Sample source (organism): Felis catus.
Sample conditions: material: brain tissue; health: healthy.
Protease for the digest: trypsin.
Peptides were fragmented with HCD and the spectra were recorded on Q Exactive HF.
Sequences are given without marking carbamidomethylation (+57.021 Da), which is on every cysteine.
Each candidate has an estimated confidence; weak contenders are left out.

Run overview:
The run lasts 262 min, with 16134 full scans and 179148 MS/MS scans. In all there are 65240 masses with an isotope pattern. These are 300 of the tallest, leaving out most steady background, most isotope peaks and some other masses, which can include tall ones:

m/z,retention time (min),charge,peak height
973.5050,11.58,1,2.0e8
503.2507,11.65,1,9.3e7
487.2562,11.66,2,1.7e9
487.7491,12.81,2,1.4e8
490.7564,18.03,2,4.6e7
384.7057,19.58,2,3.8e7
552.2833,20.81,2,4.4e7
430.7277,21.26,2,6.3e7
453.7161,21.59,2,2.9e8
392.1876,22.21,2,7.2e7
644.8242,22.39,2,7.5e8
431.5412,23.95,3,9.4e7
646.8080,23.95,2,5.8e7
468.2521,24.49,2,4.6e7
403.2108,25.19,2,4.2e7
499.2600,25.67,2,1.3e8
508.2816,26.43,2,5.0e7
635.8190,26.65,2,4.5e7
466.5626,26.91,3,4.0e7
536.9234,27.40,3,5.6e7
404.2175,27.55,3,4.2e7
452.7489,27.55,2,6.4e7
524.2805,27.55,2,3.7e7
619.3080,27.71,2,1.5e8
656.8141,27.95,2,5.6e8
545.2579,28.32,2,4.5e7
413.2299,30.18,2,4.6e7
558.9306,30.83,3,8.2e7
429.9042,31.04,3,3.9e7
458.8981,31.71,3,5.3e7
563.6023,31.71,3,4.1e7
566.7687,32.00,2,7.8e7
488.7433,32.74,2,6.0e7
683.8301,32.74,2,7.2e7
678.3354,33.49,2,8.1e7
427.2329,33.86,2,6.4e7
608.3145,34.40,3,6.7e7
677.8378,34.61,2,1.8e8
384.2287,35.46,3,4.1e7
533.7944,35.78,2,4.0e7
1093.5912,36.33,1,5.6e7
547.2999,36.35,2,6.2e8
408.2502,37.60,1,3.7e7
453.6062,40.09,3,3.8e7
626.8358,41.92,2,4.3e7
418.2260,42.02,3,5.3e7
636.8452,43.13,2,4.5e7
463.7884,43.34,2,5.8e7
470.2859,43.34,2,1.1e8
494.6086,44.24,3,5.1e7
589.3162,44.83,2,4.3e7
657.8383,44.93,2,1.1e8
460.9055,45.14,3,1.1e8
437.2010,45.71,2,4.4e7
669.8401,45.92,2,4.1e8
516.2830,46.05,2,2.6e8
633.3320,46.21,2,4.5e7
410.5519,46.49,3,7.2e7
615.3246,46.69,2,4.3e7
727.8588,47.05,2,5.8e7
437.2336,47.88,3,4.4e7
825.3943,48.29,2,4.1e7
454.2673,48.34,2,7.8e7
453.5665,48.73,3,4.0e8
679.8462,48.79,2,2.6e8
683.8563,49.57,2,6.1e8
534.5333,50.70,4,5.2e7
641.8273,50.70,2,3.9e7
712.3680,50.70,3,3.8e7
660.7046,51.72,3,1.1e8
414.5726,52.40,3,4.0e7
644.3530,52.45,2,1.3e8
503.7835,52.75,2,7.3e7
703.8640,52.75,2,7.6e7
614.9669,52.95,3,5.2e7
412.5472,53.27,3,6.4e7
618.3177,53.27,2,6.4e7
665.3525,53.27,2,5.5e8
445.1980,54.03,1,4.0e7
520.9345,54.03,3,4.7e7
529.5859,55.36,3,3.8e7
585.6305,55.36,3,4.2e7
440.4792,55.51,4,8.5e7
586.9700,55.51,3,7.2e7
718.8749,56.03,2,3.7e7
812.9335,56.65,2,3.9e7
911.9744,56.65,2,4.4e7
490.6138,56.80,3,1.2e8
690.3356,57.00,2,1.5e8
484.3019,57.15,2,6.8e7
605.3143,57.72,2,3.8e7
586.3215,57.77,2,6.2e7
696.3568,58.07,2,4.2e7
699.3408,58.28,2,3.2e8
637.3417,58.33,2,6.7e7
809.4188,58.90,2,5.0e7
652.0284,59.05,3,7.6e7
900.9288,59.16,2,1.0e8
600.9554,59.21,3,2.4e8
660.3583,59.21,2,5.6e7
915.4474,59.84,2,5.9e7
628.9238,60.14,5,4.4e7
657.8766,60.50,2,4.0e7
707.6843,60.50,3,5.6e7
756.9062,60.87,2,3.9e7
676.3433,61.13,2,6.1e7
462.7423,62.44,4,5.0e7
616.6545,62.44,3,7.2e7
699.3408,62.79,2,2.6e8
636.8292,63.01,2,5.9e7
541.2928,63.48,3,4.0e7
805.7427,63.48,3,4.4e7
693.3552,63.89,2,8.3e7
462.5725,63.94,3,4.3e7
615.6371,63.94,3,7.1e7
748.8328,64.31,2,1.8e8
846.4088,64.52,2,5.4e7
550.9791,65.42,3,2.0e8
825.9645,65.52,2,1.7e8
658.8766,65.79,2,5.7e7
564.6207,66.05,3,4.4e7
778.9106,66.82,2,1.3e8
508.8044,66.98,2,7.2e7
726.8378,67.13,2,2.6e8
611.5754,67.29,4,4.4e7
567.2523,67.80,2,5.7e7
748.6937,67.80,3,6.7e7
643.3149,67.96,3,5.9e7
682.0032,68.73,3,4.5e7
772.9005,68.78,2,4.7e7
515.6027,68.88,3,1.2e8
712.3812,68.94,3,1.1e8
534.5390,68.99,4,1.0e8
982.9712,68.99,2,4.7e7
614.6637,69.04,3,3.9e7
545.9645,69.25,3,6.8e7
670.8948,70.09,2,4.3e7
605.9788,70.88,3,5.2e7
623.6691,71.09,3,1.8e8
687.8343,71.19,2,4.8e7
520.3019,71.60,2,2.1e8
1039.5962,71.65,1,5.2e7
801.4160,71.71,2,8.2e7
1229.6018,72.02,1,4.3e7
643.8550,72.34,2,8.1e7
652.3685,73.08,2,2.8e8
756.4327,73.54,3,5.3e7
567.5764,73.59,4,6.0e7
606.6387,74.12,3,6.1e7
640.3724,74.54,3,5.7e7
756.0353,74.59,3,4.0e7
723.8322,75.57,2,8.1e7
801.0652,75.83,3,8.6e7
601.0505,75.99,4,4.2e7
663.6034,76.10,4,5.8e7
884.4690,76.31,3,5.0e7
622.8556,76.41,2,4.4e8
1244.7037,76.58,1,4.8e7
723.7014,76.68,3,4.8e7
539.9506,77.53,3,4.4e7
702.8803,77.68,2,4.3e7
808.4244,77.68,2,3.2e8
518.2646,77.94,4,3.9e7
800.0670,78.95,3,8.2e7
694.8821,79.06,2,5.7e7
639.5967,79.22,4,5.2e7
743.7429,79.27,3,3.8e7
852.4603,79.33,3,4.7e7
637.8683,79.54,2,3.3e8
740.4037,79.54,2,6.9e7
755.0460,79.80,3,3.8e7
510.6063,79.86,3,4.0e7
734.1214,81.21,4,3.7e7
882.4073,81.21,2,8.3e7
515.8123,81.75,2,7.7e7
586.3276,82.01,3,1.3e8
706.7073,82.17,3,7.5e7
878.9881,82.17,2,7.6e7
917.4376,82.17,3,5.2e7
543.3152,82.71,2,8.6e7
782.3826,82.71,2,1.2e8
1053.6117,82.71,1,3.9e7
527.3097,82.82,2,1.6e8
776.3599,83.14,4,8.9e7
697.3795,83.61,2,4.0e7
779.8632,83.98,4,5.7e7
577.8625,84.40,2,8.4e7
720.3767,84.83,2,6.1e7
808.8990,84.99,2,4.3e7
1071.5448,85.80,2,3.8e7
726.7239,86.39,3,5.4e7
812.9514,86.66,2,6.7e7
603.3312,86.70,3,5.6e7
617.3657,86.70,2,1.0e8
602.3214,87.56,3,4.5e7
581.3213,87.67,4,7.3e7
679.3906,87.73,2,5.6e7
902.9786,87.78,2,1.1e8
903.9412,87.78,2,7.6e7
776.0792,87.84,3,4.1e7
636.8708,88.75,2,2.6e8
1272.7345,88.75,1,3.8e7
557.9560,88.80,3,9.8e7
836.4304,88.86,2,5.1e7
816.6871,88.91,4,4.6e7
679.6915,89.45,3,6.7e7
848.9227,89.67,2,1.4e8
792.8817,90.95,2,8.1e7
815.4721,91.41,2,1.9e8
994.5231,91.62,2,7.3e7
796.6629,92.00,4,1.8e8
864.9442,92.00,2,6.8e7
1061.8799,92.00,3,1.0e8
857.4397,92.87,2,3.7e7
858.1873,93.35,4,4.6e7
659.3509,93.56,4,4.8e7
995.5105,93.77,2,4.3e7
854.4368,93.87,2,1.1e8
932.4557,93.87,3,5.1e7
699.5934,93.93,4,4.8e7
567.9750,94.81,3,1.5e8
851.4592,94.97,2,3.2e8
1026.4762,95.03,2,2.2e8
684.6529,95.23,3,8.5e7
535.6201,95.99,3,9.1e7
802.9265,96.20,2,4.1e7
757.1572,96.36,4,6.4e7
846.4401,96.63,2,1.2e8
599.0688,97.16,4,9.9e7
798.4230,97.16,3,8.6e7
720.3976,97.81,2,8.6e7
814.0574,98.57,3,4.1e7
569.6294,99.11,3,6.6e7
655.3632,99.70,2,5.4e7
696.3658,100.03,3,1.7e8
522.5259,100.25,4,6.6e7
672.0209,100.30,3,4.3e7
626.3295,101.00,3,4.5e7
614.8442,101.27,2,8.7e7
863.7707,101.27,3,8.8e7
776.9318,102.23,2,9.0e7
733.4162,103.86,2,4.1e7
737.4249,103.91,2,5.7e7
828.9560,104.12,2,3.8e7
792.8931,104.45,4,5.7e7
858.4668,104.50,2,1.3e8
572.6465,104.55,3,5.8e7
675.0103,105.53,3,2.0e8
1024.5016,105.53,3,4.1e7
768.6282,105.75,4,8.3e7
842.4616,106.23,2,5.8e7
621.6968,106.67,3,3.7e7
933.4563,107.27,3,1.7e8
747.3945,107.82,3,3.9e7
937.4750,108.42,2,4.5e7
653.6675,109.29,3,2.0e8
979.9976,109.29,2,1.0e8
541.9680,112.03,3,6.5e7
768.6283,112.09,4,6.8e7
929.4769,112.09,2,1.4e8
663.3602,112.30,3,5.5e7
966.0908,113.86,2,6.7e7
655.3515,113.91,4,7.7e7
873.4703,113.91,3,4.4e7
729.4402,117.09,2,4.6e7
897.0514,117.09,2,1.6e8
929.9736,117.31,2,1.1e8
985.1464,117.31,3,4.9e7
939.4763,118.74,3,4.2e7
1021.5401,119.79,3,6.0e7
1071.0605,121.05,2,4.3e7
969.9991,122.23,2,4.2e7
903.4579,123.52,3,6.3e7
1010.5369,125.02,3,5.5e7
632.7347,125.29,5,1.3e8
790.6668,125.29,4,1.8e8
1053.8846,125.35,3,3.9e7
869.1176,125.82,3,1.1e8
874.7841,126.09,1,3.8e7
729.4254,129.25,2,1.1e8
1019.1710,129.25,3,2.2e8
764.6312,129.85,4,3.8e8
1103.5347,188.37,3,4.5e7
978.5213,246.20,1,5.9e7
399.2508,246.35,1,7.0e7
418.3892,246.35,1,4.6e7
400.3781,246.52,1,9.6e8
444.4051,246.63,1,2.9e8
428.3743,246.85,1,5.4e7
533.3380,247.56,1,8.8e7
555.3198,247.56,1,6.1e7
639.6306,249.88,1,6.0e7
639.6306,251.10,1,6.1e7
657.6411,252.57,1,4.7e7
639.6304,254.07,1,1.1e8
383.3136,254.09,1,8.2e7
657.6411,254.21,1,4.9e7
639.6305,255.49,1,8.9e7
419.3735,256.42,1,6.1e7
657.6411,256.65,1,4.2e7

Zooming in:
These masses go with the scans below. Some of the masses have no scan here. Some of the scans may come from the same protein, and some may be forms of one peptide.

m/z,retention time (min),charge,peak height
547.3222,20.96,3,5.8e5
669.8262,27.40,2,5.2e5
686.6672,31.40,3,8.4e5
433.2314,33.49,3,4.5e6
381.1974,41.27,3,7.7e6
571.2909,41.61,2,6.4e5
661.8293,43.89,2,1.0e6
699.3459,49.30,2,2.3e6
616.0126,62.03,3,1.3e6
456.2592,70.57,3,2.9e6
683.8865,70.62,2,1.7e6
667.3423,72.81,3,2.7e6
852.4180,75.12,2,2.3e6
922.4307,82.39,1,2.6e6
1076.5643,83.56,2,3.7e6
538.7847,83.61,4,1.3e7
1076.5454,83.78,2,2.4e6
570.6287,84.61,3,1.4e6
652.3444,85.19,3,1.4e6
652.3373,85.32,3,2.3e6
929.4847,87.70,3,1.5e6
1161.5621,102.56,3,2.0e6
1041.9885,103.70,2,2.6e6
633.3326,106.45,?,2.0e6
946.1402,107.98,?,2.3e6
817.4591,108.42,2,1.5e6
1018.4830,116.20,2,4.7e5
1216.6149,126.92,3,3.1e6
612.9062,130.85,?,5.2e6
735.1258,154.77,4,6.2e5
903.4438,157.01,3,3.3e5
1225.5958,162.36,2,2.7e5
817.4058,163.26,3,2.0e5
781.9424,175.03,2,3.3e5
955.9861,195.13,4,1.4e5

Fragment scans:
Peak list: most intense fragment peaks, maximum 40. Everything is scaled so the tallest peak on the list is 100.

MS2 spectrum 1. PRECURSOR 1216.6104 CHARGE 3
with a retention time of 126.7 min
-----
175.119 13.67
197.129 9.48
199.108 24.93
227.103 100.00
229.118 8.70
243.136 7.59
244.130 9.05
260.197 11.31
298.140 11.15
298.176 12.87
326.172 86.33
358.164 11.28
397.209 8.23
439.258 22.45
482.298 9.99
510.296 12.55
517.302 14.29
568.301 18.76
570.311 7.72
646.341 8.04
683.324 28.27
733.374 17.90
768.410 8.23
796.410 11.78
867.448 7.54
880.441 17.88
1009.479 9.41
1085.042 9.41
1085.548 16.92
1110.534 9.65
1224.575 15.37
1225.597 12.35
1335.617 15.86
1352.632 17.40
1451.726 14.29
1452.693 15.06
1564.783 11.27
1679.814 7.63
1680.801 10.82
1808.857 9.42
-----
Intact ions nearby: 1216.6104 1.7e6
Suggested sequence: AASGPAM(+15.99)GKTNSKLAPEVLEDLVQNTEFSEQELK
Confidence in the match: probable, 90%
Source protein: Hippocalcin-like protein 4 (HPCAL4, A0ABI8AHS7)
Peak annotations: y2 (260.20), internal APE (298.14), internal PEV (326.17), internal LED (358.16), internal APEV (397.21), internal PEVL (439.26), y4 (517.30), internal PEVLE (568.30), y5 (646.34), internal PEVLED (683.32), y6 (733.37), y7 (880.44), y8 (1009.48), y9 (1110.53), y10 (1224.58), y11-NH3 (1335.62), y11 (1352.63), y13 (1564.78), y14 (1679.81), y15 (1808.86)

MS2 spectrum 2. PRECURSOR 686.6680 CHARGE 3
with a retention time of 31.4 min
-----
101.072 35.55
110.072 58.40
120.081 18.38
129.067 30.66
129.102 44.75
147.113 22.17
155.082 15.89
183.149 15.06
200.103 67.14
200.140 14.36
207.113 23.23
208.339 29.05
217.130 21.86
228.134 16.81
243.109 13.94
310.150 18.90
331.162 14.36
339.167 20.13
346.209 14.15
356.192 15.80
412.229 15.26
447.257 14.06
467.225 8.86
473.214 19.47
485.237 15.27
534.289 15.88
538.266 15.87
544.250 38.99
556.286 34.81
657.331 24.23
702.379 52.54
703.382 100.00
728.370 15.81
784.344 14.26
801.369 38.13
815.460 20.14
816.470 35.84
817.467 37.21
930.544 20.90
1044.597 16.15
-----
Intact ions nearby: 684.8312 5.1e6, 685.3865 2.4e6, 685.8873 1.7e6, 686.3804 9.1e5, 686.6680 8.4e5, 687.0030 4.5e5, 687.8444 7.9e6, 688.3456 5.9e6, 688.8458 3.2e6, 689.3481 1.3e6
Suggested sequence: SFTHAIATTGGGGVNMGSHQK
Confidence in the match: probable, 90%
Source protein: Class II aldolase/adducin N-terminal domain-containing protein (ADD3, A0ABI7W459)
Peak annotations: Imm-Q (101.07), Imm-H (110.07), Imm-F (120.08), y1-H2O (129.10), y1 (147.11), a2 (207.11), internal THA (310.15), internal ATTG (331.16), y3 (412.23), b4 (473.21), b10-H2O++ (485.24), y5-H2O (538.27), b5 (544.25), y5 (556.29), b6 (657.33), b7 (728.37), y7-NH3 (784.34), y7 (801.37)
Further peaks fit a co-eluting peptide: GAAQNIIPASTGAAK [z=2] - b2 (129.07), b3 (200.10), y4 (346.21), y5 (447.26), y6 (534.29), y8 (702.38), y9 (815.46)

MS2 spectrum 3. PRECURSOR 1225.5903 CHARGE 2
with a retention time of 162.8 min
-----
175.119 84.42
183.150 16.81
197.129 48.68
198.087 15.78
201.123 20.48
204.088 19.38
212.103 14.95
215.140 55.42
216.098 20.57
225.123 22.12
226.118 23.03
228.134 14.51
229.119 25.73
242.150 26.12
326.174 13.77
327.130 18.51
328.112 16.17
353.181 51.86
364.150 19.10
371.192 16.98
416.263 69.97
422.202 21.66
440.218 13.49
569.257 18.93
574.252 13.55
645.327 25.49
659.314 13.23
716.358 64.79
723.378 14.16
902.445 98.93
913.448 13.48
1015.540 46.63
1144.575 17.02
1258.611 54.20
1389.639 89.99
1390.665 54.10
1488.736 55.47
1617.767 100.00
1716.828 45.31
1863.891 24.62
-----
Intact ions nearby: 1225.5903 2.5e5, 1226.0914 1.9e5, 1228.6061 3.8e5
Suggested sequence: ELQSEFVEVMNEIWANDQIR
Confidence in the match: secure, 99%
Source protein: enoyl-CoA hydratase (HADHA, A0ABI7XMS2)
Peak annotations: y1 (175.12), internal QS-H2O (198.09), internal VE-CO (201.12), a2 (215.14), internal QS (216.10), b2-H2O (225.12), internal VE (229.12), internal LQ (242.15), b3-H2O (353.18), internal SEF (364.15), b3 (371.19), y3 (416.26), b4-H2O (440.22), b5-H2O (569.26), y5 (645.33), y6 (716.36), y7 (902.45), y8 (1015.54), y9 (1144.58), y10 (1258.61), y11 (1389.64), y12 (1488.74), y13 (1617.77), y14 (1716.83), y15 (1863.89)

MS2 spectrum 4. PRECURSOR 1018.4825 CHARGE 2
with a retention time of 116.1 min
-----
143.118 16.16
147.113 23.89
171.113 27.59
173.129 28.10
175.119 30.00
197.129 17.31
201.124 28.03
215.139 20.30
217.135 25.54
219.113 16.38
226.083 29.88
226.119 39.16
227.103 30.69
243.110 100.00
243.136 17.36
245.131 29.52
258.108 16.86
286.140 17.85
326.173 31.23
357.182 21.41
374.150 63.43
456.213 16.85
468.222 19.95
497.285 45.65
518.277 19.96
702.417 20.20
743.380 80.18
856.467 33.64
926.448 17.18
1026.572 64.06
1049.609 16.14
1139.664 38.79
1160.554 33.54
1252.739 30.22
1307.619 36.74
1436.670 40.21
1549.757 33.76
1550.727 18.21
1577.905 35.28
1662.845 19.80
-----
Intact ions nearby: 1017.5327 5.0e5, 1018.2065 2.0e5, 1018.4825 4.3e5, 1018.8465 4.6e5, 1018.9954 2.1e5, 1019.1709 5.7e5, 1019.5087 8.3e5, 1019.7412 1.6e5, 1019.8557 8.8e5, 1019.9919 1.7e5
Suggested sequence: NQMLLEFSFWNEPQPR
Confidence in the match: secure, 99%
Source protein: NIPSNAP domain-containing protein (NIPSNAP1, A0ABI7ZCK1)
Peak annotations: y1 (175.12), b2-NH3 (226.08), b2 (243.11), b3 (374.15), y4 (497.29), y7 (926.45), y9 (1160.55), y10 (1307.62), y11 (1436.67), y12 (1549.76), y13 (1662.85)

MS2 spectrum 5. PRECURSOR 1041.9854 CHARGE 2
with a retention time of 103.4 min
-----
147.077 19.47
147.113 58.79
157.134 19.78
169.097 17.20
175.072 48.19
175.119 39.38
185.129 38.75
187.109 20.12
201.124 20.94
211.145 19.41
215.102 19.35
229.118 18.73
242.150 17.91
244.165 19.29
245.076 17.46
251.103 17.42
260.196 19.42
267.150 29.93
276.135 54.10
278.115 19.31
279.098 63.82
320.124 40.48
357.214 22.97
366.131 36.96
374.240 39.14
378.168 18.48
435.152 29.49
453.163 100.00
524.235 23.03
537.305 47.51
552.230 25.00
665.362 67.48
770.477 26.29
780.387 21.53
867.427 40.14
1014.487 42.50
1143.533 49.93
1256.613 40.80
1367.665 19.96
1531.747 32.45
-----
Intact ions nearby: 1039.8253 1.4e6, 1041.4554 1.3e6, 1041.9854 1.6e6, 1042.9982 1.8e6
Suggested sequence: SSYDVFQLEFSDGAYNIK
Confidence in the match: secure, 99%
Source protein: Fascin (FSCN1, A0ABI7WIB7)
Peak annotations: a2 (147.08), y1 (147.11), b2 (175.07), internal DV-CO (187.11), internal DV (215.10), internal QL (242.15), internal SY (251.10), y2 (260.20), internal FQ (276.14), internal YN (278.12), internal YD (279.10), b3-H2O (320.12), y3-NH3 (357.21), internal SYD (366.13), y3 (374.24), internal YDV (378.17), b4-H2O (435.15), b4 (453.16), a5 (524.24), y4 (537.31), b5 (552.23), y6 (665.36), y7 (780.39), y8 (867.43), y9 (1014.49), y10 (1143.53), y11 (1256.61), y12-NH3 (1367.67), y13 (1531.75)

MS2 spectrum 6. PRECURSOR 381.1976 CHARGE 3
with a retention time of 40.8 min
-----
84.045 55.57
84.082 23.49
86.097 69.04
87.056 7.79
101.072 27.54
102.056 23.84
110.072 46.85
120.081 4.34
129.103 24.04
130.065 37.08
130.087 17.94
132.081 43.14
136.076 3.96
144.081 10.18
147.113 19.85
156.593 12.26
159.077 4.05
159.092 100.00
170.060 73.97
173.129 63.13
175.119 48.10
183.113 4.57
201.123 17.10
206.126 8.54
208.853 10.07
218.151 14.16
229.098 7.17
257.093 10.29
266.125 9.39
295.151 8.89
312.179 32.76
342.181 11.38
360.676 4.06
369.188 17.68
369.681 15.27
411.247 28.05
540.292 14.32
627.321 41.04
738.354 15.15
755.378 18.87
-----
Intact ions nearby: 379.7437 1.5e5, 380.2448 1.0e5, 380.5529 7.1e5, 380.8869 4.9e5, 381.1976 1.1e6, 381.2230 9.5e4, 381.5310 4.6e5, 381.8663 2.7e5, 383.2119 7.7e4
Suggested sequence: WSLQSEVHR
Confidence in the match: secure, 99%
Source protein: Fascin (FSCN1, A0ABI7WIB7)
Peak annotations: Imm-E-H2O (84.05), Imm-L/I (86.10), Imm-Q (101.07), Imm-E (102.06), Imm-H (110.07), y2++ (156.59), Imm-W (159.09), internal SL-CO (173.13), y1 (175.12), internal SL-H2O (183.11), internal SL (201.12), y3++ (206.13), y2-NH3 (295.15), y2 (312.18), b3-H2O (369.19), y6-NH3++ (369.68), y3 (411.25), y4 (540.29), y5 (627.32), y6-NH3 (738.35), y6 (755.38)

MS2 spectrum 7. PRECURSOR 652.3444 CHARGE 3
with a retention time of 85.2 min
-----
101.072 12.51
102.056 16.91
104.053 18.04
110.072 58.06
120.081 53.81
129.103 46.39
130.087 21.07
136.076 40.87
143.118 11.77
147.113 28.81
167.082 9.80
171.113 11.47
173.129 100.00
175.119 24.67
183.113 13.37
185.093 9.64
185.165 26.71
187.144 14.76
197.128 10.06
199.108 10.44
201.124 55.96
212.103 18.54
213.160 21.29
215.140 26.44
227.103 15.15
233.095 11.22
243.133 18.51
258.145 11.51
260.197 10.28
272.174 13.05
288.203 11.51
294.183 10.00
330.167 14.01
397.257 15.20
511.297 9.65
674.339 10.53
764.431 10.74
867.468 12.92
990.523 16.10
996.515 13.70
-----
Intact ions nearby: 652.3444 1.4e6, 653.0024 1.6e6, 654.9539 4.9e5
Suggested sequence: ISIEMNGTLEDQLNHLK
Confidence in the match: probable, 90%
Source protein: Actinin alpha 4 (ACTN4, A0ABI8A962)
Peak annotations: Imm-Q (101.07), Imm-E (102.06), Imm-M (104.05), Imm-H (110.07), y1-H2O (129.10), y1-NH3 (130.09), y1 (147.11), a2 (173.13), b2-H2O (183.11), internal TL-CO (187.14), internal TL-H2O (197.13), b2 (201.12), internal TL (215.14), internal IE (243.13), y2 (260.20), internal SIE (330.17), y3 (397.26), y4 (511.30), y7 (867.47), y8 (996.52)

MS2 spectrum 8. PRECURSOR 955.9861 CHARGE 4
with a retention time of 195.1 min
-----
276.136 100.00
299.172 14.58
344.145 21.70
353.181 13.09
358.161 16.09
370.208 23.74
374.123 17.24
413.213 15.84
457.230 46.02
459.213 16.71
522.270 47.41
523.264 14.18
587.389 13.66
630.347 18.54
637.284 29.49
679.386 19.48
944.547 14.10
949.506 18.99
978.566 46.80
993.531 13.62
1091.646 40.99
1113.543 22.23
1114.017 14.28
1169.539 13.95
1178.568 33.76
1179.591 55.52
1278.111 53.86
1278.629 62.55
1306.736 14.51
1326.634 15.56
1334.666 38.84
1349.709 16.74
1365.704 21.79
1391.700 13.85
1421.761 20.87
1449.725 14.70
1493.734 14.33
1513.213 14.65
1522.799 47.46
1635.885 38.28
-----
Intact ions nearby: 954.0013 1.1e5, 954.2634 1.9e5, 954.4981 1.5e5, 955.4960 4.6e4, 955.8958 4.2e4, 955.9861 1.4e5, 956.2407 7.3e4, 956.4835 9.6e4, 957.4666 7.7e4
Suggested sequence: VNLNAALVEDIISLEEVDEEMKSVTEALKDNFNK at M+1
Confidence in the match: uncertain, 40%
Competing matches: VN(+0.98)LNAALVEDIISLEEVDEEMKSVTEALKDNFNK, outside chance, 25%; VNLN(+0.98)AALVEDIISLEEVDEEMKSVTEALKDNFNK, outside chance, 25%
The extra dalton could be deamidation or an isotope peak.
Source protein: Ribosome-recycling factor, mitochondrial (MRRF, A0ABI7X879)
Peak annotations under the best match: internal LNA (299.17), internal VED (344.15), internal EDI (358.16), internal LNAA (370.21), internal NLNA (413.21), internal LVED (457.23), y4 (522.27), y5 (637.28), b7-NH3 (679.39), y8 (949.51), y19++ (1113.54), y20-NH3++ (1169.54), y10 (1179.59), y22++ (1278.11), y23++ (1334.67), y12 (1365.70), y26++ (1513.21)

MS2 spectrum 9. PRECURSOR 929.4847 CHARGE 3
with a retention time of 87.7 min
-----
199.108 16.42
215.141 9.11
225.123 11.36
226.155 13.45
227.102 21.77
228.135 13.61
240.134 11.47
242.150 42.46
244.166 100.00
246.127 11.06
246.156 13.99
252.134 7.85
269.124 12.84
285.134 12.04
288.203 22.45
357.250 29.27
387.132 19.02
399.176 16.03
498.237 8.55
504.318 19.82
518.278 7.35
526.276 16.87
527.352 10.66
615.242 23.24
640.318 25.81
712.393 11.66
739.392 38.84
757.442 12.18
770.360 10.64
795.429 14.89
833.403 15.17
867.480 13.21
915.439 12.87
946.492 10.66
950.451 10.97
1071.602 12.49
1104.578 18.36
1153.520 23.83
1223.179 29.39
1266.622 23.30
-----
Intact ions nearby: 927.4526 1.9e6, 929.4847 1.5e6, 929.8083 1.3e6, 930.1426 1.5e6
Suggested sequence: IQFHNVKPECLDAYNSLTEAVLPK
Confidence in the match: probable, 90%
Source protein: NIPSNAP domain-containing protein (NIPSNAP1, A0ABI7ZCK1)
Peak annotations: internal PE-CO (199.11), internal LT (215.14), b2-NH3 (225.12), y2-H2O (226.16), internal PE (227.10), b2 (242.15), y2 (244.17), internal FH (285.13), y3 (357.25), internal PEC (387.13), internal FHN (399.18), b4 (526.28), y5 (527.35), internal PECLD (615.24), b5 (640.32), b6 (739.39), y7 (757.44), b7 (867.48), b15++ (915.44), b16-NH3++ (950.45), y10 (1071.60)

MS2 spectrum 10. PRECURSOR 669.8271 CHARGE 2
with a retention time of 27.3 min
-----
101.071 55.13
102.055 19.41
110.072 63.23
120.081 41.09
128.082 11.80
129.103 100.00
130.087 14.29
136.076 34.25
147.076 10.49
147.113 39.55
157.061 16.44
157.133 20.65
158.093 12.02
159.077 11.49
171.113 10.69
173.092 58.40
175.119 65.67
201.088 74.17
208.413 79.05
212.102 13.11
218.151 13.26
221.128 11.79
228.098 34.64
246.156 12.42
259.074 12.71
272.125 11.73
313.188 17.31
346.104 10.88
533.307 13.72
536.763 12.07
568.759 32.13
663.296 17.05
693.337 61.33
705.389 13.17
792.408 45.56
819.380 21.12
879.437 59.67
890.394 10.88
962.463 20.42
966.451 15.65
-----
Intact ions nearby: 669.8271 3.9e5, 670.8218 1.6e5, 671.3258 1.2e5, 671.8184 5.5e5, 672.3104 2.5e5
Suggested sequence: LAQM(+15.99)SVCSSLAR
Confidence in the match: secure, 99%
Source protein: 3'(2'),5'-bisphosphate nucleotidase 1 (BPNT1, M3XEI7)
Peak annotations: Imm-Q (101.07), a2 (157.13), y1-NH3 (158.09), y1 (175.12), y2 (246.16), b3 (313.19), y5 (533.31), y10-H2O++ (568.76), y6 (693.34), y7 (792.41), y8 (879.44)

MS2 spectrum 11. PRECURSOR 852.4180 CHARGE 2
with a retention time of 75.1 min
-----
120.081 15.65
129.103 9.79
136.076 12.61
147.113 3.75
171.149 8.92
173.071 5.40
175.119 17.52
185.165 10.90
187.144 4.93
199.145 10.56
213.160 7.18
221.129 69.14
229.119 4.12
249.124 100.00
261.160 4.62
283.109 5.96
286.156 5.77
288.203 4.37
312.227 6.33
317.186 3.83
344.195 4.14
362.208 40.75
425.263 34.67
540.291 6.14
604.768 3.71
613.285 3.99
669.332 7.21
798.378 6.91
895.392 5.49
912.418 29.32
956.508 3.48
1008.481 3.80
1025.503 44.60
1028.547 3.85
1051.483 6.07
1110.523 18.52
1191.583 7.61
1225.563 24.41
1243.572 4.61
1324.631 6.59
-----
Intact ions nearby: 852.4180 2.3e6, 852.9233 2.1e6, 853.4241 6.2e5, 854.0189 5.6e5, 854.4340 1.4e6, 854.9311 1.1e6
Suggested sequence: unknown

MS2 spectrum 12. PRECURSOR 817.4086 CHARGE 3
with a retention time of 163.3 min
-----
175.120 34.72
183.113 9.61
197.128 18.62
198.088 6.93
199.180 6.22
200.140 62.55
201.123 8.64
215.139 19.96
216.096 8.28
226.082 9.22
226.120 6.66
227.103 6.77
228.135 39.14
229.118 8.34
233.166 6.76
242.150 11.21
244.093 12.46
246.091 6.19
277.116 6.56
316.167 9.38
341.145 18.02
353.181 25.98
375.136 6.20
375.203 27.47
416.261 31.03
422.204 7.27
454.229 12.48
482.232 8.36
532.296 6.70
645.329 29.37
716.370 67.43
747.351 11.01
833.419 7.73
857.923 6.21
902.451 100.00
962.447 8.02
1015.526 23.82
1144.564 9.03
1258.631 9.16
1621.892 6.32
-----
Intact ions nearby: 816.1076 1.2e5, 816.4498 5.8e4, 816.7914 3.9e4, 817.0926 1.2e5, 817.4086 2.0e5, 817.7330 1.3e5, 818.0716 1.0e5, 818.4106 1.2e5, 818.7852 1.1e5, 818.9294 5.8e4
The same neutral mass as scan 3, at another charge and at about the same time. The peaks in common include scan 3's y1, y3, y5, y6, y7, y8, y9 and y10.
Suggested sequence: ELQSEFVEVMNEIWANDQIR
Confidence in the match: secure, 99%
Source protein: enoyl-CoA hydratase (HADHA, A0ABI7XMS2)
Peak annotations: y1 (175.12), internal QS-H2O (198.09), internal VE-CO (201.12), a2 (215.14), internal QS (216.10), internal NE-H2O (226.08), internal VE (229.12), internal LQ (242.15), internal NE (244.09), internal MN (246.09), b3-H2O (353.18), internal MNE (375.14), y3 (416.26), y5 (645.33), y6 (716.37), b7 (833.42), y7 (902.45), b8 (962.45), y8 (1015.53), y9 (1144.56), y10 (1258.63)

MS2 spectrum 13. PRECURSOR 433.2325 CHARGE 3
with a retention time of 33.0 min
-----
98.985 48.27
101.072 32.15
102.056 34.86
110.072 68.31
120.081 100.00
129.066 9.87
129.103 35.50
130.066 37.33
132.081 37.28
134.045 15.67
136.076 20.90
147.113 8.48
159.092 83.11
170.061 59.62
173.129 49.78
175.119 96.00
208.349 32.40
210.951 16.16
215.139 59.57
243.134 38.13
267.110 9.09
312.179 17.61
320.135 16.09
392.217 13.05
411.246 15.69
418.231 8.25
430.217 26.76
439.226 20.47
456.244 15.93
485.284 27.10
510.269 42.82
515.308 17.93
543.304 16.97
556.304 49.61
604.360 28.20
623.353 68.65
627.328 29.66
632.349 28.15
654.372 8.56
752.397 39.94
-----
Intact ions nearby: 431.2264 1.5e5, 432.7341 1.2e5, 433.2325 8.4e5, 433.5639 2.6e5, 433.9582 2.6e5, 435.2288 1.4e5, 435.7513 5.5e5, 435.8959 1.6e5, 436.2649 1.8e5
Suggested sequence: WSLQSEVHRR
Confidence in the match: uncertain, 55%
Competing matches: RWSLQSEVHR, outside chance, 25%; other, outside chance, 20%
More than one peptide fits the precursor and some of the fragments.
Peak annotations under the best match: Imm-Q (101.07), Imm-E (102.06), Imm-H (110.07), Imm-W (159.09), y1 (175.12), y6++ (392.22), y7++ (456.24), y9++ (556.30)

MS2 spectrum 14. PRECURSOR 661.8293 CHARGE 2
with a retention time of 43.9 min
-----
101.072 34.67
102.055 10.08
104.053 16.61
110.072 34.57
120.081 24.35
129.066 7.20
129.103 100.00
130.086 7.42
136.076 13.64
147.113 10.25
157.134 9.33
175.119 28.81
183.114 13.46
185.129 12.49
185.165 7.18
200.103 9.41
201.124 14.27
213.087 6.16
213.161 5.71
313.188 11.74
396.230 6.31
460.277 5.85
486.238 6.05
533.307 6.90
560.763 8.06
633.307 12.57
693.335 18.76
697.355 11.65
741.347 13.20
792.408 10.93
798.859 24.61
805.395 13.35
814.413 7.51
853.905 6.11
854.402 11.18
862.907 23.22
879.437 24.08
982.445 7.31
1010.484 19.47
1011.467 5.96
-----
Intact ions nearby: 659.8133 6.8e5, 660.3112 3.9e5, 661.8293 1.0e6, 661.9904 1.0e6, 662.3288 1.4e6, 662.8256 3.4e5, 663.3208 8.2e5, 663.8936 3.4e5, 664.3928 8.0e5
Compared with scan 10, this peptide measures about 16.00 Da lighter. The peaks in common include scan 10's b3, y1, y5, y6, y7 and y8.
Suggested sequence: LAQMSVCSSLAR
Confidence in the match: secure, 99%
Source protein: 3'(2'),5'-bisphosphate nucleotidase 1 (BPNT1, M3XEI7)
Peak annotations: Imm-Q (101.07), Imm-M (104.05), a2 (157.13), y1 (175.12), b2 (185.13), b3 (313.19), y5 (533.31), y10-H2O++ (560.76), y6 (693.34), y7 (792.41), y8 (879.44), y9 (1010.48)

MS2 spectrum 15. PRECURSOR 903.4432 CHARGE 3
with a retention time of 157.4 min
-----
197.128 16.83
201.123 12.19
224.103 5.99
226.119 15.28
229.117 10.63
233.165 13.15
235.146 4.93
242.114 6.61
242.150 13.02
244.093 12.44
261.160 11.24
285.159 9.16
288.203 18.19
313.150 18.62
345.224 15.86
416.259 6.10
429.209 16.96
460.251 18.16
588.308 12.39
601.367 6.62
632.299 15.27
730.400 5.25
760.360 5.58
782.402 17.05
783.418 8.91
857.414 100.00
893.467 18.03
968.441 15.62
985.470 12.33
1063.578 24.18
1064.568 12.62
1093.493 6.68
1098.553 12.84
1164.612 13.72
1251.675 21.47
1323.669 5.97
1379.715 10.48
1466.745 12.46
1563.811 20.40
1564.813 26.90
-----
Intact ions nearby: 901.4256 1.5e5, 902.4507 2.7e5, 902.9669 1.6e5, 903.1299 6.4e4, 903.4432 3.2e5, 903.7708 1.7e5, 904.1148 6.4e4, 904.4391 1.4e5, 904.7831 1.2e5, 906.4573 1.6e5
Suggested sequence: LFTSGIDLMDMASDILQPQGDDVAR
Confidence in the match: probable, 90%
Source protein: Enoyl-CoA hydratase 1 (ECH1, A0ABI8AAK7)
Peak annotations: internal ID-CO (201.12), internal QP (226.12), internal ID (229.12), a2 (233.17), b2 (261.16), y3 (345.22), y8++ (429.21), y4 (460.25), y6 (632.30), y7 (760.36), y8 (857.41), y9-NH3 (968.44), y9 (985.47), y10 (1098.55)
Further peaks fit a co-eluting peptide: AAVPSGASTGIYEALELR [z=2] - b3 (242.15), y2 (288.20), y5 (601.37), y7 (893.47), y9 (1063.58), y13 (1379.72), y14 (1466.75), y15 (1563.81)

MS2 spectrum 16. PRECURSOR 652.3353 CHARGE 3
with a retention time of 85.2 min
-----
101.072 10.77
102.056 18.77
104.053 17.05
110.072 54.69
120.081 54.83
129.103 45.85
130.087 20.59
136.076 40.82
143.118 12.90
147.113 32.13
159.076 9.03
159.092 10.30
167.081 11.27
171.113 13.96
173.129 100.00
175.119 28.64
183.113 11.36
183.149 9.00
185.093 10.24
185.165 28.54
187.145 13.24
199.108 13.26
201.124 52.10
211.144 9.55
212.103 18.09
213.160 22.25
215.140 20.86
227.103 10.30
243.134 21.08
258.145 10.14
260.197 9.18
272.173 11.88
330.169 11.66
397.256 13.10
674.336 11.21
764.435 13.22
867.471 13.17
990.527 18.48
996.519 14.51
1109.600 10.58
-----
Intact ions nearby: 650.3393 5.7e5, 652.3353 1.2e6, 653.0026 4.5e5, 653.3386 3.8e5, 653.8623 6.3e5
Same precursor as scan 7 and at about the same time. The peaks in common include that scan's b2, y1, y2, y3, y7 and y8.
Suggested sequence: ISIEMNGTLEDQLNHLK
Confidence in the match: probable, 90%
Source protein: Actinin alpha 4 (ACTN4, A0ABI8A962)
Peak annotations: Imm-Q (101.07), Imm-E (102.06), Imm-M (104.05), Imm-H (110.07), y1-H2O (129.10), y1-NH3 (130.09), y1 (147.11), internal GT (159.08), a2 (173.13), b2-H2O (183.11), internal TL-CO (187.15), b2 (201.12), internal TL (215.14), internal IE (243.13), y2 (260.20), internal SIE (330.17), y3 (397.26), y7 (867.47), y8 (996.52), y9 (1109.60)

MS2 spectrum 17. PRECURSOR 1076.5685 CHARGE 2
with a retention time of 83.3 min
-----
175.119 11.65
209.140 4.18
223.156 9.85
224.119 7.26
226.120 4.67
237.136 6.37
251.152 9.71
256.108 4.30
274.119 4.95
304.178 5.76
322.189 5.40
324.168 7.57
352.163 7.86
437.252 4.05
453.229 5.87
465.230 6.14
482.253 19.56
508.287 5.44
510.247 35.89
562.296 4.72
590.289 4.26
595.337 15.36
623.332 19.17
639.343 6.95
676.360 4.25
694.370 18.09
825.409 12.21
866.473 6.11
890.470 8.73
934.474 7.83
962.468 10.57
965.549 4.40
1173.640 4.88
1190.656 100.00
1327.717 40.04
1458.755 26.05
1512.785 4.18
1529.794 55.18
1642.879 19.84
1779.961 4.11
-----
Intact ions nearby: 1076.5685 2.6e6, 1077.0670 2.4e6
Suggested sequence: WSVHIAMHPQVNIYSLTR
Confidence in the match: secure, 99%
Source protein: Fascin (FSCN1, A0ABI7WIB7)
Peak annotations: y1 (175.12), internal VH-CO (209.14), internal HI-CO (223.16), internal PQ (226.12), internal VH (237.14), internal HI (251.15), b2-H2O (256.11), b2 (274.12), internal HIA (322.19), internal SVH (324.17), internal SVHI (437.25), internal HIAM (453.23), a4 (482.25), b4 (510.25), a5 (595.34), b5 (623.33), y5 (639.34), b6-H2O (676.36), b6 (694.37), b7 (825.41), y7 (866.47), y15++ (890.47), a8 (934.47), b8 (962.47), y8 (965.55), y10-NH3 (1173.64), y10 (1190.66), y11 (1327.72), y12 (1458.76), y13 (1529.79), y14 (1642.88)

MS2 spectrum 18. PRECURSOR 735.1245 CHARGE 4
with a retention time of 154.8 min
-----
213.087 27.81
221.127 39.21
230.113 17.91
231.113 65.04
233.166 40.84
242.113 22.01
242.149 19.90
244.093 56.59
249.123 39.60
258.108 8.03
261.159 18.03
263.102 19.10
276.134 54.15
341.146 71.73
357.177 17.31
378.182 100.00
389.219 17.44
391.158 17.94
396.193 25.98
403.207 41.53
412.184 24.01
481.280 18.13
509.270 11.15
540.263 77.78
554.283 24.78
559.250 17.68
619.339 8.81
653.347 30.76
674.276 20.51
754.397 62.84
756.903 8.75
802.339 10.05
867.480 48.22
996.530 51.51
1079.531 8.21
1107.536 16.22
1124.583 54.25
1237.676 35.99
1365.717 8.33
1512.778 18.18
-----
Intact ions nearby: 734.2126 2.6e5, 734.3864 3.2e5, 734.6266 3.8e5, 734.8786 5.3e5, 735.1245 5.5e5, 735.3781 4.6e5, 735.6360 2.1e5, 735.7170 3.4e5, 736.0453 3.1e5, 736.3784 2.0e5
Suggested sequence: FTFIPDQAFDQLFQLQEITLHNNR at M+2
Confidence in the match: favoured, 80%
Competing matches: FTFIPDQ(+0.98)AFDQLFQLQEITLHNNR at M+1, outside chance, 10%; FTFIPDQAFDQ(+0.98)LFQLQEITLHNNR at M+1, outside chance, 10%
The extra dalton could be deamidation or an isotope peak.
Source protein: LRRNT domain-containing protein (OMG, A0ABI7Z744)
Peak annotations under the best match: internal PD (213.09), a2 (221.13), internal QE-CO (230.11), b2-H2O (231.11), internal FI-CO (233.17), internal QL (242.15), internal DQ (244.09), b2 (249.12), internal QE (258.11), internal FI (261.16), internal FD (263.10), internal FQ (276.13), internal PDQ (341.15), internal DQL (357.18), b3-H2O (378.18), internal QLF (389.22), b3 (396.19), y3 (403.21), internal PDQA (412.18), a4 (481.28), b4 (509.27), y4 (540.26), y9-NH3++ (554.28), internal PDQAF (559.25), y10++ (619.34), y5 (653.35), internal PDQAFD (674.28), y6 (754.40), y12++ (756.90), y7 (867.48), y8 (996.53), y9-NH3 (1107.54), y9 (1124.58), y10 (1237.68), y11 (1365.72), y12 (1512.78)

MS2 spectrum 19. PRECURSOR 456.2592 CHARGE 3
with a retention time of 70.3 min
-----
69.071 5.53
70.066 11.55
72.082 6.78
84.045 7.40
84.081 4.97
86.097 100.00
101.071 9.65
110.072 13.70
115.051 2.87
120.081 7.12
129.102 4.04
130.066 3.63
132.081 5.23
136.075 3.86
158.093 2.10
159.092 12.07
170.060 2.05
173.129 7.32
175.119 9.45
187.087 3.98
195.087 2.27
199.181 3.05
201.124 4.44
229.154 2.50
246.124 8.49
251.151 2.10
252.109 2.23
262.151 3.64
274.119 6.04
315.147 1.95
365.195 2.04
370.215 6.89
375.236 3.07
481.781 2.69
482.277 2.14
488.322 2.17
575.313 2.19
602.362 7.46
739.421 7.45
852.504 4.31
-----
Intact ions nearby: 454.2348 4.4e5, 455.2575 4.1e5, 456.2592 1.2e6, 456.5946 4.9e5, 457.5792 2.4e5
Suggested sequence: ISWQLHNLISR
Confidence in the match: secure, 99%
Source protein: Enoyl-CoA hydratase 1 (ECH1, A0ABI8AAK7)
Peak annotations: Imm-Q-NH3 (84.05), Imm-L/I (86.10), Imm-Q (101.07), Imm-H (110.07), y1-NH3 (158.09), Imm-W (159.09), a2 (173.13), y1 (175.12), b2 (201.12), internal SW-CO (246.12), internal LH (251.15), internal HN (252.11), y2 (262.15), internal SW (274.12), internal WQ (315.15), internal LHN (365.20), y6++ (370.22), y3 (375.24), y8-H2O++ (481.78), y8-NH3++ (482.28), y4 (488.32), y9-NH3++ (575.31), y5 (602.36), y6 (739.42), y7 (852.50)

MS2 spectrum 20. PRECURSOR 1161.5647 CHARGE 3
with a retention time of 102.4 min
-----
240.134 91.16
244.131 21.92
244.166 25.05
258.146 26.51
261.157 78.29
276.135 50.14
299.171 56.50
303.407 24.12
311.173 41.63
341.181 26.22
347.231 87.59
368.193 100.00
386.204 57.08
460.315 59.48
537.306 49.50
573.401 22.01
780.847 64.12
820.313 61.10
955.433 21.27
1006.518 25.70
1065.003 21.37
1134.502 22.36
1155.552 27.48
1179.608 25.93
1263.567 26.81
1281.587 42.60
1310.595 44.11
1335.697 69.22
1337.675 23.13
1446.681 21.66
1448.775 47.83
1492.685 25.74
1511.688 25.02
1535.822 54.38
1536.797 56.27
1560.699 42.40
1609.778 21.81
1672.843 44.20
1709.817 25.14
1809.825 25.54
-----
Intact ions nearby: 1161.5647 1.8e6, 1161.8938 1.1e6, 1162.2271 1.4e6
Suggested sequence: GLQSIFQEQGMTESVHTWQDHGYLATYINK at M+1
Confidence in the match: outside chance, 20%
Competing matches: GLQSIFQEQGMTESVHTWQ(+0.98)DHGYLATYINK, outside chance, 15%; GLQSIFQ(+0.98)EQGMTESVHTWQDHGYLATYINK, outside chance, 10%; GLQSIFQEQ(+0.98)GMTESVHTWQDHGYLATYINK, outside chance, 10%; other, uncertain, 45%
Source protein: PABS domain-containing protein (SMS, A0ABI7VXD0), if the peptide is right
Peak annotations under the best match: y2-NH3 (244.13), y2 (261.16), b3 (299.17), b4-H2O (368.19), b4 (386.20), y4 (537.31), precursor-NH3+++ (1155.55), y10 (1179.61), y22-NH3++ (1281.59), y14 (1709.82)

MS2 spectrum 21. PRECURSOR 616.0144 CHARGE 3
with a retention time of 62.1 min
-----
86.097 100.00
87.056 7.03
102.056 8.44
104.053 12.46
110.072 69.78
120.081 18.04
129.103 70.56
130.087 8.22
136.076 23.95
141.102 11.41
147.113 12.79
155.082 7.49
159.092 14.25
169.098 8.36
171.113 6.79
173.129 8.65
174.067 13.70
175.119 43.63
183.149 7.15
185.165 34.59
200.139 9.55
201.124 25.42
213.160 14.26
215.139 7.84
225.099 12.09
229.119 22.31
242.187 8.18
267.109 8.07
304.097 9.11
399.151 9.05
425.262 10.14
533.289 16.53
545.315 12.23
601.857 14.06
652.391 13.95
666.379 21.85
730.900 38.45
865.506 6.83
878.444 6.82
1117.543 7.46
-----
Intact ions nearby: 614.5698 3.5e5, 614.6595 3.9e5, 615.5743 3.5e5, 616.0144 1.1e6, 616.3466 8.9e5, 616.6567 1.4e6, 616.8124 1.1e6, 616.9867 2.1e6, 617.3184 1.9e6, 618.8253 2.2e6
Suggested sequence: VELKPGEDLNVNIHLR
Confidence in the match: probable, 90%
Source protein: Complement C3 (C3, A0ABI8ASK7)
Peak annotations: Imm-L/I (86.10), Imm-N (87.06), Imm-E (102.06), Imm-H (110.07), y1 (175.12), a2 (201.12), b2 (229.12), internal PGED (399.15), y3 (425.26), y5 (652.39), y7 (865.51)

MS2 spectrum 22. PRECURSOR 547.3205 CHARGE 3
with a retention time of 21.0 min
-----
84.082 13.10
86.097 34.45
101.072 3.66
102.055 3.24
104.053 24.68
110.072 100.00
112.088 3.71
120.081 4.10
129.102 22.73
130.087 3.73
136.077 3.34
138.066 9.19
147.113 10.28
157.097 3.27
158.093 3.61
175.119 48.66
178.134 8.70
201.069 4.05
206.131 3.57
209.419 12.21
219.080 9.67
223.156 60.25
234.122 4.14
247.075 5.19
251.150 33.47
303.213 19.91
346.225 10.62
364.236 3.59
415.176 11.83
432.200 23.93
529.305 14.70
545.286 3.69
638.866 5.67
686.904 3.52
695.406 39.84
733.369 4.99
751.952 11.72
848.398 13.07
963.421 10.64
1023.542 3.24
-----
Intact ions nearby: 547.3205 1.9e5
Suggested sequence: HILHVQLNRPEKR
Confidence in the match: secure, 99%
Source protein: Enoyl-CoA hydratase 1 (ECH1, A0ABI8AAK7)
Peak annotations: Imm-K-NH3 (84.08), Imm-L/I (86.10), Imm-Q (101.07), Imm-E (102.06), Imm-H (110.07), Imm-R-NH3 (112.09), y1-NH3 (158.09), y1 (175.12), a2 (223.16), b2 (251.15), y2 (303.21), b3-H2O (346.23), b3 (364.24), y4 (529.31), y10++ (638.87), y11-NH3++ (686.90), y11++ (695.41), y12++ (751.95)

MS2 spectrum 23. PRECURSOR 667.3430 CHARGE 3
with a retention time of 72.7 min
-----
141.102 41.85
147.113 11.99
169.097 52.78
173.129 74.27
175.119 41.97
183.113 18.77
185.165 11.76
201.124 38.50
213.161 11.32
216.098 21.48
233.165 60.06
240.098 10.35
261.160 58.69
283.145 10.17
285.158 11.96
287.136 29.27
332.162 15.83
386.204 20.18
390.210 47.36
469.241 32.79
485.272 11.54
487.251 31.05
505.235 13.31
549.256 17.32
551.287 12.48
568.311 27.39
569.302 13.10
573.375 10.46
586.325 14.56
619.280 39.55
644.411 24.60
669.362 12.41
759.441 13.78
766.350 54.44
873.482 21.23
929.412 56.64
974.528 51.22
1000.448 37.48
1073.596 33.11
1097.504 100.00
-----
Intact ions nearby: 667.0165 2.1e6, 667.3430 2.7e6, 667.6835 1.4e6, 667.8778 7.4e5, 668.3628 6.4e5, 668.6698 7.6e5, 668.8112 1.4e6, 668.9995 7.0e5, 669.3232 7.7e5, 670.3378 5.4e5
Suggested sequence: EQLVLATEGLEEEDRLR
Confidence in the match: outside chance, 35%
Competing matches: DRHTGPVYAEMINNLLR at M+1, outside chance, 15%; other, uncertain, 50%
More than one peptide fits the precursor and some of the fragments.
Source protein: Angiotensinogen (AGT, A0ABI7XUA2), if the peptide is right
Peak annotations under the best match: y1 (175.12), b2-H2O (240.10)

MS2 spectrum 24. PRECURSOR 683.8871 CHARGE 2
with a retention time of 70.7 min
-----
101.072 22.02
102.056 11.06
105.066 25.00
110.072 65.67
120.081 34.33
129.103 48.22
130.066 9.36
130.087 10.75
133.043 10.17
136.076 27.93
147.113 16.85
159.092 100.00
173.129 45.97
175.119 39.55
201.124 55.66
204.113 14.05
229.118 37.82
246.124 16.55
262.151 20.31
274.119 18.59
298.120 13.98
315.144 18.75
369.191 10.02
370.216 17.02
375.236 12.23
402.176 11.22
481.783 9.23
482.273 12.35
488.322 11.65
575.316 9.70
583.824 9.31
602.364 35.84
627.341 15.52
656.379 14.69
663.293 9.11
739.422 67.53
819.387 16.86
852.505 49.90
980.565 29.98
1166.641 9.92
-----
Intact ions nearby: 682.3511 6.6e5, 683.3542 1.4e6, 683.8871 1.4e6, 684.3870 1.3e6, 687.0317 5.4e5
The same neutral mass as scan 19, at another charge and at about the same time. Shared peaks include scan 19's y1, y2, y3, y4, y5, y6, y6++ and y7.
Suggested sequence: ISWQLHNLISR
Confidence in the match: secure, 99%
Source protein: Enoyl-CoA hydratase 1 (ECH1, A0ABI8AAK7)
Peak annotations: Imm-Q (101.07), Imm-H (110.07), Imm-W (159.09), a2 (173.13), y1 (175.12), b2 (201.12), internal SW-CO (246.12), y2 (262.15), internal SW (274.12), internal WQ (315.14), b3-H2O (369.19), y6++ (370.22), y3 (375.24), internal SWQ (402.18), y8-H2O++ (481.78), y8-NH3++ (482.27), y4 (488.32), y9-NH3++ (575.32), y9++ (583.82), y5 (602.36), y10++ (627.34), y6 (739.42), y7 (852.51), y8 (980.57), y9 (1166.64)

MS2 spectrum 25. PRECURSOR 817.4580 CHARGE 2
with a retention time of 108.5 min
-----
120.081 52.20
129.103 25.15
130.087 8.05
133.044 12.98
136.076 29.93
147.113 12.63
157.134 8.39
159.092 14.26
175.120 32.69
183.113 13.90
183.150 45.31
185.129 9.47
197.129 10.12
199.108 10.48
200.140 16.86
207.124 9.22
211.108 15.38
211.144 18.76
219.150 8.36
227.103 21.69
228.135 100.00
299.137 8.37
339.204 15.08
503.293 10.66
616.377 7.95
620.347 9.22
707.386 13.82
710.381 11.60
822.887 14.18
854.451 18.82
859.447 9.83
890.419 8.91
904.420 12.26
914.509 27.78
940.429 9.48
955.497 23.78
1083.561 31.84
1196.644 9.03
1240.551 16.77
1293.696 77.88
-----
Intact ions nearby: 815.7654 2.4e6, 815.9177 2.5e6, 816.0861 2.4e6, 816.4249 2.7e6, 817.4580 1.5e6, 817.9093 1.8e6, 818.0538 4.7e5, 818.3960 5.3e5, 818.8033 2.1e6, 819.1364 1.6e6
Suggested sequence: INIPIQTFSALNFR
Confidence in the match: secure, 99%
Source protein: Desmin (DES, A0ABI7XZW9)
Peak annotations: Imm-F (120.08), internal AL-CO (157.13), y1 (175.12), internal IP-CO (183.15), internal AL (185.13), a2 (200.14), b2-NH3 (211.11), internal IP (211.14), b2 (228.14), internal PIQ (339.20), y5 (620.35), y6 (707.39), y7 (854.45), y8 (955.50), y9 (1083.56), y10 (1196.64), y11 (1293.70)

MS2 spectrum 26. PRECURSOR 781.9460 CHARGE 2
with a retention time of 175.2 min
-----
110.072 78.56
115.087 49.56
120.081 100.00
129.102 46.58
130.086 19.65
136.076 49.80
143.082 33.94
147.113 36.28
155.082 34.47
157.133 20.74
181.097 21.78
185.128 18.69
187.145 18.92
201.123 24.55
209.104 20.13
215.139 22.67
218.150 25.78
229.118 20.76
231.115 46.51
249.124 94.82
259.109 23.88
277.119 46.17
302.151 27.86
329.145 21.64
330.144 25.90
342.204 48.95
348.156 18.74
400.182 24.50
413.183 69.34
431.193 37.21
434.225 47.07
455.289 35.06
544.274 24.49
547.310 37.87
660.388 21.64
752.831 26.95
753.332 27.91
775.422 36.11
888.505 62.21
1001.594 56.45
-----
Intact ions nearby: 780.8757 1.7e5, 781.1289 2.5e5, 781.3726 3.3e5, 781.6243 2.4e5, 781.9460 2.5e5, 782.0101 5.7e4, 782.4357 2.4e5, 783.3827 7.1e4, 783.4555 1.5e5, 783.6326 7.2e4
Suggested sequence: EFATLIIDILSEAK
Confidence in the match: secure, 99%
Source protein: Arf-GAP domain-containing protein (GIT1, A0ABI8ABX5)
Peak annotations: Imm-F (120.08), y1-H2O (129.10), y1-NH3 (130.09), y1 (147.11), internal TL-CO (187.15), y2-NH3 (201.12), internal TL (215.14), y2 (218.15), internal ID (229.12), a2 (249.12), b2-H2O (259.11), b2 (277.12), b3-H2O (330.14), internal IID (342.20), b3 (348.16), b4-H2O (431.19), y4 (434.23), internal LIID (455.29), b5-H2O (544.27), y5 (547.31), y6 (660.39), y7 (775.42), y8 (888.51), y9 (1001.59)

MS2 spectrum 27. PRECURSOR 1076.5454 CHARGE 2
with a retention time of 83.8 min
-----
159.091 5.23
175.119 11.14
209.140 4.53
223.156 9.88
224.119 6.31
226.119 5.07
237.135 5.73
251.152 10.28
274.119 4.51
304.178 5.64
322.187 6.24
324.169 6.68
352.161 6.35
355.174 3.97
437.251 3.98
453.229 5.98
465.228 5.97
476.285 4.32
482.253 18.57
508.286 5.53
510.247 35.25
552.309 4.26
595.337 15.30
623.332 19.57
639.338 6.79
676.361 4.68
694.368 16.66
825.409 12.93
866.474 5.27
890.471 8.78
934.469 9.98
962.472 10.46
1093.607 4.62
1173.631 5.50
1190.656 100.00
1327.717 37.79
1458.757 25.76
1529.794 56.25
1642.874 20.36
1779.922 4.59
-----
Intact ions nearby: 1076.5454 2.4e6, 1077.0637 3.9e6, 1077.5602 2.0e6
The same precursor as scan 17 and at about the same time. Recurring here: that scan's y1, y7, y10, y11, y12, y13, y14 and y15++.
Suggested sequence: WSVHIAMHPQVNIYSLTR
Confidence in the match: secure, 99%
Source protein: Fascin (FSCN1, A0ABI7WIB7)
Peak annotations: Imm-W (159.09), y1 (175.12), internal VH-CO (209.14), internal HI-CO (223.16), internal PQ (226.12), internal VH (237.14), internal HI (251.15), b2 (274.12), internal HIA (322.19), internal SVH (324.17), b3-H2O (355.17), internal SVHI (437.25), internal HIAM (453.23), y4 (476.29), a4 (482.25), b4 (510.25), a5 (595.34), b5 (623.33), b6-H2O (676.36), b6 (694.37), b7 (825.41), y7 (866.47), y15++ (890.47), a8 (934.47), b8 (962.47), y9 (1093.61), y10-NH3 (1173.63), y10 (1190.66), y11 (1327.72), y12 (1458.76), y13 (1529.79), y14 (1642.87), y15 (1779.92)

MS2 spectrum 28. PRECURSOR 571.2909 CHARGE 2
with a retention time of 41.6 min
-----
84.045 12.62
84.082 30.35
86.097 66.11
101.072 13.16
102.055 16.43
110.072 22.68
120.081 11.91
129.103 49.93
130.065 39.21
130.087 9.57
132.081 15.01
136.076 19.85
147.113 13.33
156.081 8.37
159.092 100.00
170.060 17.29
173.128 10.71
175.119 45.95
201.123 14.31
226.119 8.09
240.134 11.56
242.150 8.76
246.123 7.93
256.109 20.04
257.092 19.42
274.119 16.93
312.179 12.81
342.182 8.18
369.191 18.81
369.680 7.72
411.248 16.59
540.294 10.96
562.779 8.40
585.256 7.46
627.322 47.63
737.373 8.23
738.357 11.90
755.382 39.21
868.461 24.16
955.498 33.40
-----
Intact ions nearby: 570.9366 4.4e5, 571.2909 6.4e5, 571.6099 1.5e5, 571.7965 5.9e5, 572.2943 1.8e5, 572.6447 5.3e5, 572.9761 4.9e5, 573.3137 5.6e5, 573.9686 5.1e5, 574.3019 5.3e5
Same neutral mass as scan 6, in a different charge state. Recurring here: scan 6's y1, y2, y3, y4, y5 and y6.
Suggested sequence: WSLQSEVHR
Confidence in the match: secure, 99%
Source protein: Fascin (FSCN1, A0ABI7WIB7)
Peak annotations: Imm-E-H2O (84.05), Imm-L/I (86.10), Imm-Q (101.07), Imm-E (102.06), Imm-H (110.07), Imm-W (159.09), internal SL-CO (173.13), y1 (175.12), internal SL (201.12), internal LQ (242.15), a2 (246.12), b2-H2O (256.11), b2 (274.12), y2 (312.18), b3-H2O (369.19), y6-NH3++ (369.68), y3 (411.25), y4 (540.29), precursor-NH3++ (562.78), y5 (627.32), y6-H2O (737.37), y6-NH3 (738.36), y6 (755.38), y7 (868.46), y8 (955.50)

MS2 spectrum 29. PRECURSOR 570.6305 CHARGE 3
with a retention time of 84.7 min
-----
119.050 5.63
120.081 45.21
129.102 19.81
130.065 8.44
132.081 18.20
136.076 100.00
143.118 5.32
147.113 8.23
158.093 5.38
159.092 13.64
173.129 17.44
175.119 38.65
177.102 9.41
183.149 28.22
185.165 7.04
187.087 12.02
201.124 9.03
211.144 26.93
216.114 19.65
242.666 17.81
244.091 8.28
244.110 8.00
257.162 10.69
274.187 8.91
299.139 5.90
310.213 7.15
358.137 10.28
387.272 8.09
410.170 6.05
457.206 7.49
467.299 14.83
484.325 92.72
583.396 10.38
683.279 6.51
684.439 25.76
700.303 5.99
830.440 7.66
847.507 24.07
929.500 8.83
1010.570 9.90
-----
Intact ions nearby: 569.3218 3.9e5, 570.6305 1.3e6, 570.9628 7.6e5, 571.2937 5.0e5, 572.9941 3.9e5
Suggested sequence: GWDQNVYYTVPLVR
Confidence in the match: secure, 99%
Source protein: NIPSNAP domain-containing protein (NIPSNAP1, A0ABI7ZCK1)
Peak annotations: Imm-Y (136.08), y1-NH3 (158.09), Imm-W (159.09), internal TV-CO (173.13), y1 (175.12), internal PL-CO (183.15), internal TV (201.12), internal PL (211.14), a2 (216.11), y4++ (242.67), internal DQ (244.09), b2 (244.11), y2-NH3 (257.16), y2 (274.19), internal VPL (310.21), internal DQN (358.14), y3 (387.27), internal DQNV (457.21), y4-NH3 (467.30), y4 (484.33), y5 (583.40), b6-NH3 (683.28), y6 (684.44), b6 (700.30), y7 (847.51), y8 (1010.57)

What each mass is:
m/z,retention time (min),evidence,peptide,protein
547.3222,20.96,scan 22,HILHVQLNRPEKR,ECH1
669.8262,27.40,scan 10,LAQM(+15.99)SVCSSLAR,BPNT1
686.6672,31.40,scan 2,SFTHAIATTGGGGVNMGSHQK,ADD3
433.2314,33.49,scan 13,WSLQSEVHRR (uncertain),-
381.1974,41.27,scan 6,WSLQSEVHR,FSCN1
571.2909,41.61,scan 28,WSLQSEVHR,FSCN1
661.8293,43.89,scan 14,LAQMSVCSSLAR,BPNT1
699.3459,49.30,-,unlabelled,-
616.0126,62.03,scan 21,VELKPGEDLNVNIHLR,Complement C3 (A0ABI8ASK7)
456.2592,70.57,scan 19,ISWQLHNLISR,ECH1
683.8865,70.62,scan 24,ISWQLHNLISR,ECH1
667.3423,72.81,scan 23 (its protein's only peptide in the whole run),EQLVLATEGLEEEDRLR (only a guess),"AGT, if the peptide is right (rests on one peptide)"
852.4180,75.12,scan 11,unlabelled,-
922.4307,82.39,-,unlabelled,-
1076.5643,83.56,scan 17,WSVHIAMHPQVNIYSLTR,FSCN1
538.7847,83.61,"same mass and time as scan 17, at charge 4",WSVHIAMHPQVNIYSLTR,FSCN1
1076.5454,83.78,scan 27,WSVHIAMHPQVNIYSLTR,FSCN1
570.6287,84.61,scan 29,GWDQNVYYTVPLVR,NIPSNAP1
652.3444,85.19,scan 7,ISIEMNGTLEDQLNHLK,ACTN4
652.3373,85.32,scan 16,ISIEMNGTLEDQLNHLK,ACTN4
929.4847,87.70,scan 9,IQFHNVKPECLDAYNSLTEAVLPK,NIPSNAP1
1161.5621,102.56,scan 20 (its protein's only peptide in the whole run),GLQSIFQEQGMTESVHTWQDHGYLATYINK at M+1 (only a guess),"SMS, if the peptide is right (rests on one peptide)"
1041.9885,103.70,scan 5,SSYDVFQLEFSDGAYNIK,FSCN1
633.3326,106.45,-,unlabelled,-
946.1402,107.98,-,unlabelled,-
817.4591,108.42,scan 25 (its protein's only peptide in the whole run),INIPIQTFSALNFR,DES (rests on one peptide)
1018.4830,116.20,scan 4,NQMLLEFSFWNEPQPR,NIPSNAP1
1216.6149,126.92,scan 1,AASGPAM(+15.99)GKTNSKLAPEVLEDLVQNTEFSEQELK,HPCAL4
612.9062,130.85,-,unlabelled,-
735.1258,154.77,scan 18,FTFIPDQAFDQLFQLQEITLHNNR at M+2 (uncertain),OMG
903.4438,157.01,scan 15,LFTSGIDLMDMASDILQPQGDDVAR,ECH1
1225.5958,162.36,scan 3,ELQSEFVEVMNEIWANDQIR,HADHA
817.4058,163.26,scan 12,ELQSEFVEVMNEIWANDQIR,HADHA
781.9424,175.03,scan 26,EFATLIIDILSEAK,GIT1
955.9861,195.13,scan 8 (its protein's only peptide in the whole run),VNLNAALVEDIISLEEVDEEMKSVTEALKDNFNK at M+1 (uncertain),MRRF (rests on one peptide)

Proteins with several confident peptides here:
- Scans 4, 9 and 29: 3 peptides of NIPSNAP domain-containing protein (NIPSNAP1, A0ABI7ZCK1). These scans cover residues 120-143, 210-225 and 301-314 of its 330 residues.
- Scans 5, 6, 17, 27 and 28: 3 peptides of Fascin (FSCN1, A0ABI7WIB7). These scans cover residues 101-109, 132-149 and 409-426 of its 496 residues.
- Scans 15, 19, 22 and 24: 3 peptides of Enoyl-CoA hydratase 1 (ECH1, A0ABI8AAK7). These scans cover residues 58-70 and 105-140 of its 320 residues.